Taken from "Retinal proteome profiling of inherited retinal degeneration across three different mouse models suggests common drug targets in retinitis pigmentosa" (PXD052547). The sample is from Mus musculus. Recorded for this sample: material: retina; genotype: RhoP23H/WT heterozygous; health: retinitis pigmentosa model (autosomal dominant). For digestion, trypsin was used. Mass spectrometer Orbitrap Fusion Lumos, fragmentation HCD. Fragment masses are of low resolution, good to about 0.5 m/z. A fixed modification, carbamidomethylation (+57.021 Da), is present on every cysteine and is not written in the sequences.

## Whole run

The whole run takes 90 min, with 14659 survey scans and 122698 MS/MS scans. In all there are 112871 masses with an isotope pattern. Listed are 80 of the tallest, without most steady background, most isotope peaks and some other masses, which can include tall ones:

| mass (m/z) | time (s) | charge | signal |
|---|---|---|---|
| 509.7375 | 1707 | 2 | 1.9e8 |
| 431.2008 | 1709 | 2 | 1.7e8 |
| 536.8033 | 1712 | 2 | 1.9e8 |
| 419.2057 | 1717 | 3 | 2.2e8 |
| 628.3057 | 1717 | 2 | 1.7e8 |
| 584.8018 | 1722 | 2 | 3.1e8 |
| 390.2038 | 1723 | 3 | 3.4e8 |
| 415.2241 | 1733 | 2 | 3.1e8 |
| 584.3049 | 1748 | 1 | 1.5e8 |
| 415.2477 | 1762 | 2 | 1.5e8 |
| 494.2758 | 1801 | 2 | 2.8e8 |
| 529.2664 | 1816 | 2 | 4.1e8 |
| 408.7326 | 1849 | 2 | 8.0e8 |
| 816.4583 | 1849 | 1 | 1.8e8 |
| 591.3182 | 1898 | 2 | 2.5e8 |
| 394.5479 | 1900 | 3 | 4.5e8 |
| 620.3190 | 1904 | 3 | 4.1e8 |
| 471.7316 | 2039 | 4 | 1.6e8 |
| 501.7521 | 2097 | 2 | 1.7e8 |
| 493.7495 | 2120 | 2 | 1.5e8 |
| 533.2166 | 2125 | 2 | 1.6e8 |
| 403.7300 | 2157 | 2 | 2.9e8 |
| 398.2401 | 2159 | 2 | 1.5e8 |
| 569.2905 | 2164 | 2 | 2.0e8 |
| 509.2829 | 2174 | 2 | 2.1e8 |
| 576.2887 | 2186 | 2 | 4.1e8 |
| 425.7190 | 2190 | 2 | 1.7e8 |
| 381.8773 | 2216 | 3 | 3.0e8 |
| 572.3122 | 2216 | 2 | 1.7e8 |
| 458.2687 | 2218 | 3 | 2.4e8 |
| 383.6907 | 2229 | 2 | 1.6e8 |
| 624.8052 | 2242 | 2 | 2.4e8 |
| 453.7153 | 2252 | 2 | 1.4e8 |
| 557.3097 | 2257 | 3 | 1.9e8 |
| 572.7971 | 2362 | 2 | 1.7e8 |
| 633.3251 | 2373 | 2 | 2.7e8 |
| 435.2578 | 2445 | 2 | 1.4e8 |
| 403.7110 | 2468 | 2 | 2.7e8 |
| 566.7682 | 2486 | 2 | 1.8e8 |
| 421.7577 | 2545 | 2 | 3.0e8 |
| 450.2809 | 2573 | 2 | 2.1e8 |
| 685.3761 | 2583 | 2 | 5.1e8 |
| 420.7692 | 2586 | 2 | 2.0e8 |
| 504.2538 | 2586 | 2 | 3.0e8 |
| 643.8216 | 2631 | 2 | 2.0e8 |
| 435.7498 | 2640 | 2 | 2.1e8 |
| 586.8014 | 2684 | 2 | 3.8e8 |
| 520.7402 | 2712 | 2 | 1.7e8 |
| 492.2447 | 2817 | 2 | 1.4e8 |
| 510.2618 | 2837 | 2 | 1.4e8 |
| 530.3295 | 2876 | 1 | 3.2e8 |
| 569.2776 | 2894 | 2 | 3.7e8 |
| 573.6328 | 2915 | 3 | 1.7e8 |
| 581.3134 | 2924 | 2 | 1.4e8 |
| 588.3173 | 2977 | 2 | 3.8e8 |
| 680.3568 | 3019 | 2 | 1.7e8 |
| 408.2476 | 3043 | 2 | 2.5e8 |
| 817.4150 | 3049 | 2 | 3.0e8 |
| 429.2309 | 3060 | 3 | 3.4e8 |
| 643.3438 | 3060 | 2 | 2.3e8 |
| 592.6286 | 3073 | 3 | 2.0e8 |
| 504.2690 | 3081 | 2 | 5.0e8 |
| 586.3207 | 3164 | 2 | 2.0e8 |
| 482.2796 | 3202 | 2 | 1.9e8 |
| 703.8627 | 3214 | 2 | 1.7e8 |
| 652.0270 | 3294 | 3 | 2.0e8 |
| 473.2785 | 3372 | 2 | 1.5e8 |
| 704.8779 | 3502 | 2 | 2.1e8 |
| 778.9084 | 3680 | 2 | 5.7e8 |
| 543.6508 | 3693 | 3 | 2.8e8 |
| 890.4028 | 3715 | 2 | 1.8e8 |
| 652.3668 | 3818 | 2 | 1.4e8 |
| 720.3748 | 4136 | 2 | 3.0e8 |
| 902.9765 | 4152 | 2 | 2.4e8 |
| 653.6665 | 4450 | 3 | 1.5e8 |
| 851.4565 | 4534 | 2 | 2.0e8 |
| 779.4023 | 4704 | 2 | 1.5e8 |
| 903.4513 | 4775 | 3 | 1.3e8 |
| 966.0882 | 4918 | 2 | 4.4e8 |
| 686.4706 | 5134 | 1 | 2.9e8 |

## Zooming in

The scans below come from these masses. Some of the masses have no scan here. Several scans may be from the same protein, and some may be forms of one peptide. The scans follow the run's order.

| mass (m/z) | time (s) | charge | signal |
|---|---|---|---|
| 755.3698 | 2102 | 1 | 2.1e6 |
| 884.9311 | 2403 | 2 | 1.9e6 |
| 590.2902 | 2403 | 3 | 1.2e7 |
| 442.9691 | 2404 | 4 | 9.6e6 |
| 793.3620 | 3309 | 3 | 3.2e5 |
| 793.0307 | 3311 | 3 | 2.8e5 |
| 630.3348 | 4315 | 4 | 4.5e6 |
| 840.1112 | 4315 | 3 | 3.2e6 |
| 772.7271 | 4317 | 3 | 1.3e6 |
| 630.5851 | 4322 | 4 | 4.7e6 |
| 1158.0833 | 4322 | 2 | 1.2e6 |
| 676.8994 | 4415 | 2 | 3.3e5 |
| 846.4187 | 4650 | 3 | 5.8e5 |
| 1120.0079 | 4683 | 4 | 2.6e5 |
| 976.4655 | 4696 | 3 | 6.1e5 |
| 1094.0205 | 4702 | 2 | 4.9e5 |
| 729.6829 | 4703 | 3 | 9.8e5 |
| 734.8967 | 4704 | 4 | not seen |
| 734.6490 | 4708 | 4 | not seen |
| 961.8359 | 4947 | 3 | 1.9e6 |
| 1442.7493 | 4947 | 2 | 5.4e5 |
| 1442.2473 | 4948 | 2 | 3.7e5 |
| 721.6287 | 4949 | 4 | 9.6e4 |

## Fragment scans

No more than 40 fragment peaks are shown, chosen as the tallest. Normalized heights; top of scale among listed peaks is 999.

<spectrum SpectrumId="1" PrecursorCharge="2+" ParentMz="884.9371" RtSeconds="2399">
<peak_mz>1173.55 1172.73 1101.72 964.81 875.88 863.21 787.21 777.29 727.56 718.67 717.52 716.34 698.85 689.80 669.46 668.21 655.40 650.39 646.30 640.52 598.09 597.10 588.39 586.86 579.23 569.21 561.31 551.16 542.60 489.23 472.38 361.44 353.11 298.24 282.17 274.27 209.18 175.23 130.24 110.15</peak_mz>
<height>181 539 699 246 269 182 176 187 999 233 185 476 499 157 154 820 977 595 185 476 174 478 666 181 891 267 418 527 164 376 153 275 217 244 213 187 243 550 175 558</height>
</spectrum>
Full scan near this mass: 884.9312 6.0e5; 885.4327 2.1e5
Proposed sequence: EWGSHAHTFQVQSVR, probability 0.99
Source protein: Beta-crystallin A4 (Cryba4, Q9JJV0)
What each peak is:
110.15 immonium H
175.23 y1
274.27 y2
298.24 b2-H2O
361.44 y3
472.38 y4-NH3
489.23 y4
542.60 y9-H2O++
569.21 a5
579.23 b5-H2O
586.86 y10++
588.39 y5
597.10 b5
598.09 b5 13C
650.39 b6-H2O
655.40 y11++
668.21 b6
698.85 y12++
716.34 y6
717.52 y6 13C
718.67 y13-H2O++
727.56 y13++
787.21 b7-H2O
875.88 precursor-H2O++
964.81 y8
1101.72 y9
1172.73 y10
1173.55 y10 13C

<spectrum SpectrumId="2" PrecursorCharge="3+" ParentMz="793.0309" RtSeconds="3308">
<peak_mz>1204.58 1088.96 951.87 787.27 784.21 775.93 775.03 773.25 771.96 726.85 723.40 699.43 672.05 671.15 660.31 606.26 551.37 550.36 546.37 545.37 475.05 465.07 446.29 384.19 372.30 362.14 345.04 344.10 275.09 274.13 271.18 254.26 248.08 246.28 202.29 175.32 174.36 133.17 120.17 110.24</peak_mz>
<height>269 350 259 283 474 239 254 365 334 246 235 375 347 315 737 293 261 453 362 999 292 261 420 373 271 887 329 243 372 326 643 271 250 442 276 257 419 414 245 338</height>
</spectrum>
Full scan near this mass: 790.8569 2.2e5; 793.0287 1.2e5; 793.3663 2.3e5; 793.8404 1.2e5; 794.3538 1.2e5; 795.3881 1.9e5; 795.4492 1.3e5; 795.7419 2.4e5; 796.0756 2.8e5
Proposed sequence: NSCIVCNMGHSNTEIDVASLR, probability 0.99
Source protein: Putative adenosylhomocysteinase 3 (Ahcyl2, Q68FL4)
What each peak is:
110.24 immonium H
202.29 b2
344.10 b3-H2O
345.04 b3-NH3
362.14 b3
446.29 y4
475.05 b4
545.37 y5
546.37 y5 13C
660.31 y6
671.15 y12++
773.25 y7
787.27 precursor-H2O+++
951.87 y17++
1088.96 y19++
1204.58 y11

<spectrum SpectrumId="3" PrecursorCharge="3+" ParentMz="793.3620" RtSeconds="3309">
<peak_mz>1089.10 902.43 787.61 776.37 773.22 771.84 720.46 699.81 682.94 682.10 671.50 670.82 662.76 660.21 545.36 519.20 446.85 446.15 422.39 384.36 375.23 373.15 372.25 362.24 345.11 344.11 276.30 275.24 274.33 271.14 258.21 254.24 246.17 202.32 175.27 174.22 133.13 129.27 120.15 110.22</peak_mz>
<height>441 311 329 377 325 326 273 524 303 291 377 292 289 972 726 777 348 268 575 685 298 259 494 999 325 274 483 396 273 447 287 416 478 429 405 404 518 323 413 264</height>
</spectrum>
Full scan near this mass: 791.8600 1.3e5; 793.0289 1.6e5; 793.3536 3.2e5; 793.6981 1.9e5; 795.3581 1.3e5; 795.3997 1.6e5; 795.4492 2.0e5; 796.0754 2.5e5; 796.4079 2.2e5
Proposed sequence: NSCIVCNMGHSNTEIDVASLR via the M+1 peak, probability 0.80; alternatively NSCIVCN[Deamidated]MGHSNTEIDVASLR, probability 0.10
Deamidation and a 13C precursor both add about 1 Da.
Source protein: Putative adenosylhomocysteinase 3 (Ahcyl2, Q68FL4)
What each peak is (best match):
110.22 immonium H
174.22 a2
175.27 y1
202.32 b2
344.11 b3-H2O
362.24 b3
375.23 y3
446.15 y4
545.36 y5
660.21 y6
662.76 y12-H2O++ or y12-NH3++
671.50 y12++
699.81 y13++
720.46 y19-H2O+++ or y19-NH3+++
902.43 y8 or y16++

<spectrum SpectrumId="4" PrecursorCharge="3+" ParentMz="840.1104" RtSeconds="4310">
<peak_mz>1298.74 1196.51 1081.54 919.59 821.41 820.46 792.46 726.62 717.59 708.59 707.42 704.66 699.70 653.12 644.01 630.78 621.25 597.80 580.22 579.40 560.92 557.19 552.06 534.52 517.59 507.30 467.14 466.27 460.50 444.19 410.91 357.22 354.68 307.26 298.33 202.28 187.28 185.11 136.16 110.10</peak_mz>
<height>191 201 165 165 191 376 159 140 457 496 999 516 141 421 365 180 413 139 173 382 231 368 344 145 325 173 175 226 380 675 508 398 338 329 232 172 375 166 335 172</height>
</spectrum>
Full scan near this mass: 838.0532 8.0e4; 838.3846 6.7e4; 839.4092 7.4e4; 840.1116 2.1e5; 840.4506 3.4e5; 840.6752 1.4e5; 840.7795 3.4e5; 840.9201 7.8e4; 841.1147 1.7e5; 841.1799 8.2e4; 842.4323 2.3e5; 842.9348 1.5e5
Proposed sequence: RPLVLQLVNSTTEYAEFLHCK, probability 0.99
Source protein: Dynamin-1 (Dnm1, P39053)
What each peak is:
110.10 immonium H
136.16 immonium Y
307.26 y2
354.68 b6++
410.91 b7++
444.19 y3
460.50 b8++
466.27 b4
517.59 b9++
552.06 b10-H2O++
557.19 y4
560.92 b10++
579.40 b5
580.22 b5 13C
699.70 y11++
707.42 b6
708.59 b6 13C
717.59 b13-H2O++
726.62 b13++
820.46 b7
821.41 b7 13C
919.59 b8
1196.51 y9

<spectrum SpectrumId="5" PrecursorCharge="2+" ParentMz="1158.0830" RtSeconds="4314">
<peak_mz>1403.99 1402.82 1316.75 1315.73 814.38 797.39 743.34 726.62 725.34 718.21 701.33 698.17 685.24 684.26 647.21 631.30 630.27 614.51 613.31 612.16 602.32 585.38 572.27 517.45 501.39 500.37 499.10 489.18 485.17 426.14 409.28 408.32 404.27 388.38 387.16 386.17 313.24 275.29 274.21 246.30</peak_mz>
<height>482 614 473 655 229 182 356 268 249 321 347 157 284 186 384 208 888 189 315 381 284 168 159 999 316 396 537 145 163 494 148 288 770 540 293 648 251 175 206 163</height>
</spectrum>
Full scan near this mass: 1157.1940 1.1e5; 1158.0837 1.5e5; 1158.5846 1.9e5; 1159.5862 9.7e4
Proposed sequence: ENCLILAVSPANSDLANSDALK, probability 0.90
Source protein: Dynamin-1 (Dnm1, P39053)
What each peak is:
313.24 y3-H2O
386.17 b3-H2O
404.27 b3
489.18 a4
499.10 b4-H2O
517.45 b4
602.32 a5
630.27 b5
631.30 b5 13C
647.21 y6
718.21 y7
725.34 b6-H2O
726.62 b6-NH3
743.34 b6
797.39 b7-NH3
814.38 b7
1315.73 y13
1316.75 y13 13C
1402.82 y14
1403.99 y14 13C

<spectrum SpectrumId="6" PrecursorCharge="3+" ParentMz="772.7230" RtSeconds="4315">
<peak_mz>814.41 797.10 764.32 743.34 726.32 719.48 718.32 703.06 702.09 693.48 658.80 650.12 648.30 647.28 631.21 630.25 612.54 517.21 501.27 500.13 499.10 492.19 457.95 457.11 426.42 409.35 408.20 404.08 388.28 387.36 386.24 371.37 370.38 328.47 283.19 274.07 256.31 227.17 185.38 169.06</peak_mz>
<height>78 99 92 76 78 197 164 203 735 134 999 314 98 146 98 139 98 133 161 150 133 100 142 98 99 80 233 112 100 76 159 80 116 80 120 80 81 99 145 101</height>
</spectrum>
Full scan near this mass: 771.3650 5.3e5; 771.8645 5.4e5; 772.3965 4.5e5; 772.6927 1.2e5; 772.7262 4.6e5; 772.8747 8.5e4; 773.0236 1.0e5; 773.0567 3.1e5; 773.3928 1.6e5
Proposed sequence: ENCLILAVSPANSDLANSDALK via the M+1 peak, probability 0.35; alternatively ENCLILAVSPAN[Deamidated]SDLANSDALK, probability 0.35; alternatively ENCLILAVSPANSDLAN[Deamidated]SDALK, probability 0.10
Source protein: Dynamin-1 (Dnm1, P39053)
What each peak is (best match):
404.08 b3
499.10 b4-H2O
500.13 b4-NH3
517.21 b4
630.25 b5
647.28 y6
658.80 y13++
702.09 y14++
718.32 y7
726.32 b6-NH3
743.34 b6

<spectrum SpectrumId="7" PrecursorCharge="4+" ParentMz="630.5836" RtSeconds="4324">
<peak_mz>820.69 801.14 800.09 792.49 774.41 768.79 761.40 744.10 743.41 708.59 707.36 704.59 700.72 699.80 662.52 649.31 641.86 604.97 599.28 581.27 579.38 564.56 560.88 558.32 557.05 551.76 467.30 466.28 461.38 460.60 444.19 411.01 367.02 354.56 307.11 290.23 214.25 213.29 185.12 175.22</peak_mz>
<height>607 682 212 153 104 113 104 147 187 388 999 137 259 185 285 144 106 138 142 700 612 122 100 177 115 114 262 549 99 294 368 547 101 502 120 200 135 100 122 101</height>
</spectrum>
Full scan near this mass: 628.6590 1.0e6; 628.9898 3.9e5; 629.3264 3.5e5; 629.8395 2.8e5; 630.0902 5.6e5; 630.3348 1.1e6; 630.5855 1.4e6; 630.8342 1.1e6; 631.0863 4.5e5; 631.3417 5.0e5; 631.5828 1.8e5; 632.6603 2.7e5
Proposed sequence: RPLVLQLVNSTTEYAEFLHCK via the M+1 peak, probability 0.65; alternatively RPLVLQLVN[Deamidated]STTEYAEFLHCK, probability 0.20
Deamidation and a 13C precursor both add about 1 Da.
Source protein: Dynamin-1 (Dnm1, P39053)
What each peak is (best match):
290.23 b5++ or y2-NH3
307.11 y2
354.56 b6++
411.01 b7++
444.19 y3
460.60 b8++
466.28 b4
560.88 b10++
579.38 b5
649.31 y10++
699.80 y11++
704.59 y5
707.36 b6
743.41 y12++
820.69 b7

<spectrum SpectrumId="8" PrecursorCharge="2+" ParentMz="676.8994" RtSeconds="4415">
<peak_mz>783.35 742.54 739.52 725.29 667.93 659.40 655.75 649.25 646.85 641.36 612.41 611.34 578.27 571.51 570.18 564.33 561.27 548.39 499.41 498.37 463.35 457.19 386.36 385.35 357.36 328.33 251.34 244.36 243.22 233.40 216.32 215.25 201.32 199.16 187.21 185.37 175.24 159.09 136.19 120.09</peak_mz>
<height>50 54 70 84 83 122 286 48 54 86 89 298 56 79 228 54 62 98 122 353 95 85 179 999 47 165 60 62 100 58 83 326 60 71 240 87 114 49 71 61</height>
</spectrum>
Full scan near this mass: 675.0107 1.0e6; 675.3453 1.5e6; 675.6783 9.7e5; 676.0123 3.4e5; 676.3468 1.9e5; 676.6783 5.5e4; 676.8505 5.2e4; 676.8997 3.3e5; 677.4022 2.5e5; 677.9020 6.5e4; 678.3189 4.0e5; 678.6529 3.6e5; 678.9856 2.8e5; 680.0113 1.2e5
Proposed sequence: DVLENK[Carbamyl]LLPLR, probability 0.85
Source protein: Dynamin-1 (Dnm1, P39053) (or a close relative)
What each peak is:
175.24 y1
187.21 a2
215.25 b2
328.33 b3
385.35 y3
386.36 y3 13C
457.19 b4
498.37 y4
499.41 y4 13C
570.18 y9++
571.51 b5
611.34 y5
612.41 y5 13C
667.93 precursor-H2O++
725.29 b6-NH3
742.54 b6

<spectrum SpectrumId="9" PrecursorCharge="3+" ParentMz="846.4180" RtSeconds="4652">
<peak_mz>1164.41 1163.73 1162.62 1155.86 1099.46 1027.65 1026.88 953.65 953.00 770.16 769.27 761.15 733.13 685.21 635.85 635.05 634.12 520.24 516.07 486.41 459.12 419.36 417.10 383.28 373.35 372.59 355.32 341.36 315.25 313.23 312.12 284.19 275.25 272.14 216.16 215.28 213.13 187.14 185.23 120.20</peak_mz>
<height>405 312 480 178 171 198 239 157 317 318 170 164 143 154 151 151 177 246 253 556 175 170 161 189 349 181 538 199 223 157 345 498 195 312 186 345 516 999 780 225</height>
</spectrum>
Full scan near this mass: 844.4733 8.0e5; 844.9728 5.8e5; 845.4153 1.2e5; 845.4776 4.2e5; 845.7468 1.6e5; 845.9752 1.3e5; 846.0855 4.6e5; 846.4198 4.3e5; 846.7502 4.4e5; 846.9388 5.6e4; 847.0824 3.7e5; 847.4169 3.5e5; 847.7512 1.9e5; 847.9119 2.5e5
Proposed sequence: DVSALFPDVVN[Deamidated]CMQTDNLELKK, probability 0.30; alternatively DVSALFPDVVNCMQ[Deamidated]TDNLELKK, probability 0.25; alternatively DVSALFPDVVNCMQTDN[Deamidated]LELKK, probability 0.20; alternatively DVSALFPDVVNCMQTDNLELKK via the M+1 peak, probability 0.10
Source protein: AP-1 complex subunit beta-1 (Ap1b1, O35643)
What each peak is (best match):
120.20 immonium F
187.14 a2
215.28 b2
275.25 y2
284.19 b3-H2O
355.32 b4-H2O
373.35 b4
486.41 b5
635.85 y16+++
953.00 y16++
1026.88 y17++

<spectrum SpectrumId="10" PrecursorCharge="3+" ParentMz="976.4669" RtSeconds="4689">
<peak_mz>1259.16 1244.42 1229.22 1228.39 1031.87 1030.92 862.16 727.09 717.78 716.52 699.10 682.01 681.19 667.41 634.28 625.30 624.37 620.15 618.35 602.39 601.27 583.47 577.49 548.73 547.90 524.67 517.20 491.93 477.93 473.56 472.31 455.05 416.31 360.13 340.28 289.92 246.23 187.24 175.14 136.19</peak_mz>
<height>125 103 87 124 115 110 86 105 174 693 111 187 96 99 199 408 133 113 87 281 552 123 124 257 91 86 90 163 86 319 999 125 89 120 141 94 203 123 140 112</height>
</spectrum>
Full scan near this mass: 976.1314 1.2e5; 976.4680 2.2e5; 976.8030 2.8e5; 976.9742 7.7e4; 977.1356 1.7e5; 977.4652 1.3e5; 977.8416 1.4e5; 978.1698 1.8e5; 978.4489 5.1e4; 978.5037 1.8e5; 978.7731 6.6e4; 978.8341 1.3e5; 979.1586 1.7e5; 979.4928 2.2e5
Proposed sequence: YPNKYESVIATLCENLDSLDEPEAR via the M+1 peak, probability 0.50; alternatively YPN[Deamidated]KYESVIATLCENLDSLDEPEAR, probability 0.30; alternatively YPNKYESVIATLCEN[Deamidated]LDSLDEPEAR, probability 0.10
Source protein: AP-1 complex subunit beta-1 (Ap1b1, O35643)
What each peak is (best match):
136.19 immonium Y
175.14 y1
246.23 y2
472.31 y4
547.90 b9++
583.47 b10++ or y5-H2O
601.27 y5
602.39 y5 13C
634.28 b11++
716.52 y6
1228.39 b21++

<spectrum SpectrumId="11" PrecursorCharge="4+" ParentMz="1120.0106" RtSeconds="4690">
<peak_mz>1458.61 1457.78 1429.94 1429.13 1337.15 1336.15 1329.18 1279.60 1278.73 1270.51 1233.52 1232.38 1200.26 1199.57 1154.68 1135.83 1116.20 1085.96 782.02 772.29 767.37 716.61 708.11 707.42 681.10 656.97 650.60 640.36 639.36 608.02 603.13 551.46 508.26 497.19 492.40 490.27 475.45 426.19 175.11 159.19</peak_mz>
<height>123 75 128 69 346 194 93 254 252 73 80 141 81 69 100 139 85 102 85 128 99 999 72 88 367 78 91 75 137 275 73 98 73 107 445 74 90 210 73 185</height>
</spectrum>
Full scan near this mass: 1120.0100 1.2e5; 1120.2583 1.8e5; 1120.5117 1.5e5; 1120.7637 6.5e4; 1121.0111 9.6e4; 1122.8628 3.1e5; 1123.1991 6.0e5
Proposed sequence: KGELNDDYPSLQAMGWDGTEVGSFHVQSGAWVCSQFPGYR via the M+1 peak, probability 0.85
Source protein: Beta-crystallin A4 (Cryba4, Q9JJV0)
What each peak is:
159.19 immonium W
175.11 y1
492.40 y4
551.46 b10-H2O++
639.36 y5
650.60 y10++
681.10 b12++
716.61 b13++
767.37 y6
772.29 b7
782.02 b14++
1085.96 y19++
1199.57 y21++
1232.38 b11
1233.52 b11 13C
1278.73 y23++
1329.18 b36+++
1336.15 y24++
1429.13 y25++
1457.78 y26++

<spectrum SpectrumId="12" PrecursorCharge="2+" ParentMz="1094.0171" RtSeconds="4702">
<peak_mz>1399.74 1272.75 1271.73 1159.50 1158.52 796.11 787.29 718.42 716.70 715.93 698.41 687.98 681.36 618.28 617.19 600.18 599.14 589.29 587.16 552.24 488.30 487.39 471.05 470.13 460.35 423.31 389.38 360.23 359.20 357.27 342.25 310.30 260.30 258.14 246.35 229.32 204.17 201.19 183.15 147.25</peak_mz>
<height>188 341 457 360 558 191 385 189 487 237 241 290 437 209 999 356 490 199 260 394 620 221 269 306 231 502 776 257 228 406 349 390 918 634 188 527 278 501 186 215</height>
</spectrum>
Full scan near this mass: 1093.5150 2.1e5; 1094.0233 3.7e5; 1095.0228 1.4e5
Proposed sequence: EVMQEVAQLSQFDEELYK via the M+1 peak, probability 0.85
Source protein: Serine--tRNA ligase, cytoplasmic (Sars1, P26638)
What each peak is:
147.25 y1
201.19 a2
229.32 b2
310.30 y2
342.25 b3-H2O
360.23 b3
423.31 y3
460.35 a4
470.13 b4-H2O
488.30 b4
552.24 y4
589.29 a5
617.19 b5
618.28 b5 13C
681.36 y5
698.41 b6-H2O
787.29 b7
1158.52 y9
1159.50 y9 13C
1271.73 y10
1272.75 y10 13C
1399.74 y11

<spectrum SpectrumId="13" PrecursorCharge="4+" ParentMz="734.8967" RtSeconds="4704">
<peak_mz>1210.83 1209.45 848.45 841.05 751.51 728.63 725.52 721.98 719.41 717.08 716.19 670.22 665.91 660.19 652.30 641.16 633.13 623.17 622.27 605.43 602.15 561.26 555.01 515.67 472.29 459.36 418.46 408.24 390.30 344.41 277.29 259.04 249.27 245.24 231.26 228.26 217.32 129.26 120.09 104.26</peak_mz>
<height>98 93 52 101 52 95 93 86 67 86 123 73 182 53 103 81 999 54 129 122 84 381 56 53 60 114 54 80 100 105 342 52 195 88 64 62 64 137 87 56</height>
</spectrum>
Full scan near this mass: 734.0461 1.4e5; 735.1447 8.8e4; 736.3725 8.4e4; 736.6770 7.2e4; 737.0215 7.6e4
Proposed sequence: EFMPPGLQELIPFVKPAPIDQEPSKK via the M+1 peak, probability 0.80; alternatively EFMPPGLQ[Deamidated]ELIPFVKPAPIDQEPSKK, probability 0.05
Source protein: Serine--tRNA ligase, cytoplasmic (Sars1, P26638)
What each peak is (best match):
104.26 immonium M
120.09 immonium F
249.27 a2
259.04 b2-H2O
277.29 b2
408.24 b3
459.36 y4
561.26 y15+++
602.15 b5
605.43 y11++
641.16 b6-H2O
716.19 y6
719.41 y13++
841.05 y15++
1209.45 y11

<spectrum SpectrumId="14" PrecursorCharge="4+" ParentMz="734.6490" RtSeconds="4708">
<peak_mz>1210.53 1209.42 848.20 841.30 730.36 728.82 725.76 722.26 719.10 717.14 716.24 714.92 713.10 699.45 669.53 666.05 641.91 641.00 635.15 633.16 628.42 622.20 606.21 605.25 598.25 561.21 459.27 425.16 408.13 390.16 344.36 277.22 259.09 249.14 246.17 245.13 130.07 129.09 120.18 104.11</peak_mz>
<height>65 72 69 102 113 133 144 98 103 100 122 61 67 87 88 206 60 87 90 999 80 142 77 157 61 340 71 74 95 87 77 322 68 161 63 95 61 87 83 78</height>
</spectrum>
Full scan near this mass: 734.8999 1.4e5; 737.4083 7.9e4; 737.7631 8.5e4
Proposed sequence: EFMPPGLQELIPFVKPAPIDQEPSKK, probability 0.90
Source protein: Serine--tRNA ligase, cytoplasmic (Sars1, P26638)
What each peak is:
104.11 immonium M
120.18 immonium F
129.09 y1-H2O
249.14 a2
259.09 b2-H2O
277.22 b2
344.36 y3-H2O
390.16 b3-H2O
408.13 b3
459.27 y4
561.21 y15+++
605.25 y11++
628.42 b11++
669.53 y12++
699.45 y6-NH3
716.24 y6
719.10 y13++
722.26 y19+++
730.36 precursor-H2O++++
841.30 y15++
1209.42 y11
1210.53 y11 13C

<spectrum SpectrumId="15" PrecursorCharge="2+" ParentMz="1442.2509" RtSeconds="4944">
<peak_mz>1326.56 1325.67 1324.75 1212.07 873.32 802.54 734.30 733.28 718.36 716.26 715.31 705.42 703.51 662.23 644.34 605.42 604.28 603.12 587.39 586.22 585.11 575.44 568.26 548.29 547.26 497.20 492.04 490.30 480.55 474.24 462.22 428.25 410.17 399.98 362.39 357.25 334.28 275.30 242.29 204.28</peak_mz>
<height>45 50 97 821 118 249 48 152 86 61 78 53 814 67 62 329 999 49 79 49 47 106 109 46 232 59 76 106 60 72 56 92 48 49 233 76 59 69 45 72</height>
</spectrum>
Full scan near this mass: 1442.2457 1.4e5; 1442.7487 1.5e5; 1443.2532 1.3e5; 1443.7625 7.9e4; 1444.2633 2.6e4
Proposed sequence: LQDAFSAIGQNADLDLPQIAVVGGQSAGK, probability 0.99
Source protein: Dynamin-1 (Dnm1, P39053)
What each peak is:
204.28 y2
242.29 b2
275.30 y3
357.25 b3
362.39 y4
410.17 b4-H2O
428.25 b4
490.30 y5
547.26 y6
548.29 y6 13C
575.44 b5
586.22 y7-H2O
587.39 y7-NH3
604.28 y7
605.42 y7 13C
644.34 b6-H2O
662.23 b6
703.51 y8
705.42 a7
715.31 b7-H2O
733.28 b7
734.30 b7 13C
802.54 y9
873.32 y10
1212.07 y13
1324.75 y14
1325.67 y14 13C

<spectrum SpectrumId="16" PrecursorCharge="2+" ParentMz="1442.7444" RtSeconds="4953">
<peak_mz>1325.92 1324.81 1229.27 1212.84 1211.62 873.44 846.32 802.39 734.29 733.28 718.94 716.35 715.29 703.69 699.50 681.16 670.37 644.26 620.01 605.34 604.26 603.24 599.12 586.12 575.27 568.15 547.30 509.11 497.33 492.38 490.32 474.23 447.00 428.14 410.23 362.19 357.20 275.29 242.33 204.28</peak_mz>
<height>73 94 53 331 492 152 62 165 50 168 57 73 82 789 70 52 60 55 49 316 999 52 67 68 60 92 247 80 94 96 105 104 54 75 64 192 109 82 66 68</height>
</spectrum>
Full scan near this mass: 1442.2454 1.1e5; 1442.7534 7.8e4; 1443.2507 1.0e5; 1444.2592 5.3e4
Proposed sequence: LQDAFSAIGQNADLDLPQIAVVGGQSAGK via the M+1 peak, probability 0.55; alternatively LQDAFSAIGQN[Deamidated]ADLDLPQIAVVGGQSAGK, probability 0.20; alternatively LQDAFSAIGQ[Deamidated]NADLDLPQIAVVGGQSAGK, probability 0.10
Source protein: Dynamin-1 (Dnm1, P39053)
What each peak is (best match):
204.28 y2
242.33 b2
275.29 y3
357.20 b3
362.19 y4
410.23 b4-H2O
428.14 b4
490.32 y5
547.30 y6
575.27 b5
604.26 y7
605.34 y7 13C
644.26 b6-H2O
715.29 b7-H2O
733.28 b7
734.29 b7 13C
802.39 y9
846.32 b8
873.44 y10
1211.62 y13
1324.81 y14
1325.92 y14 13C

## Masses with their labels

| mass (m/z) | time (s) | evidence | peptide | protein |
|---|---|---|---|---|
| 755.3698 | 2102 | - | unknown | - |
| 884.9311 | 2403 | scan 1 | EWGSHAHTFQVQSVR | Cryba4 |
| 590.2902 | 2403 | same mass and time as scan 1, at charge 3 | EWGSHAHTFQVQSVR | Cryba4 |
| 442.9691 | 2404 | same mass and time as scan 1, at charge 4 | EWGSHAHTFQVQSVR | Cryba4 |
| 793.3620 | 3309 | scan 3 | NSCIVCNMGHSNTEIDVASLR via the M+1 peak (uncertain) | Ahcyl2 |
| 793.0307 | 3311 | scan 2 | NSCIVCNMGHSNTEIDVASLR | Ahcyl2 |
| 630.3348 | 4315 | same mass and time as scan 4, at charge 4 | RPLVLQLVNSTTEYAEFLHCK | Dnm1 |
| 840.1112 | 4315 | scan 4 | RPLVLQLVNSTTEYAEFLHCK | Dnm1 |
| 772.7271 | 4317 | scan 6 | ENCLILAVSPANSDLANSDALK via the M+1 peak (modification uncertain) | Dnm1 |
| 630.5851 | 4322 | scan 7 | RPLVLQLVNSTTEYAEFLHCK via the M+1 peak (uncertain) | Dnm1 |
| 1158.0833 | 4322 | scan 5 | ENCLILAVSPANSDLANSDALK | Dnm1 |
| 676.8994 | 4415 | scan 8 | DVLENK[Carbamyl]LLPLR | Dnm1 (or a close relative) |
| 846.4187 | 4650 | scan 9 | DVSALFPDVVN[Deamidated]CMQTDNLELKK (modification uncertain) | Ap1b1 |
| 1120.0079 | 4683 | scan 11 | KGELNDDYPSLQAMGWDGTEVGSFHVQSGAWVCSQFPGYR via the M+1 peak | Cryba4 |
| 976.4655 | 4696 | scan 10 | YPNKYESVIATLCENLDSLDEPEAR via the M+1 peak (modification uncertain) | Ap1b1 |
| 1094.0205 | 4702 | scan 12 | EVMQEVAQLSQFDEELYK via the M+1 peak | Sars1 |
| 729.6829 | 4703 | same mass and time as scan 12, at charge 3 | EVMQEVAQLSQFDEELYK via the M+1 peak | Sars1 |
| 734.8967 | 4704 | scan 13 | EFMPPGLQELIPFVKPAPIDQEPSKK via the M+1 peak (modification uncertain) | Sars1 |
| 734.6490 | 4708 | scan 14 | EFMPPGLQELIPFVKPAPIDQEPSKK | Sars1 |
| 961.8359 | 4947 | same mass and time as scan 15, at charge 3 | LQDAFSAIGQNADLDLPQIAVVGGQSAGK | Dnm1 |
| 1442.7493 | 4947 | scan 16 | LQDAFSAIGQNADLDLPQIAVVGGQSAGK via the M+1 peak (modification uncertain) | Dnm1 |
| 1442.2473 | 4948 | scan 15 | LQDAFSAIGQNADLDLPQIAVVGGQSAGK | Dnm1 |
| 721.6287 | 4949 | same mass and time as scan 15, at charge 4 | LQDAFSAIGQNADLDLPQIAVVGGQSAGK | Dnm1 |

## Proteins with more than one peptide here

- Scans 1 and 11: 2 peptides of Beta-crystallin A4 (Cryba4, Q9JJV0). These scans cover residues 119-158 and 178-192 of its 196 residues.
- Scans 4, 5, 6, 7, 8, 15 and 16: 4 peptides of Dynamin-1 (Dnm1, P39053). These scans cover residues 16-44, 67-87, 167-188 and 218-228 of its 867 residues. 1 of the peptides could also come from a close relative.
- Scans 9 and 10: 2 peptides of AP-1 complex subunit beta-1 (Ap1b1, O35643). These scans cover residues 46-67 and 421-445 of its 943 residues.
- Scans 12, 13 and 14: 2 peptides of Serine--tRNA ligase, cytoplasmic (Sars1, P26638). These scans cover residues 232-249 and 458-483 of its 512 residues.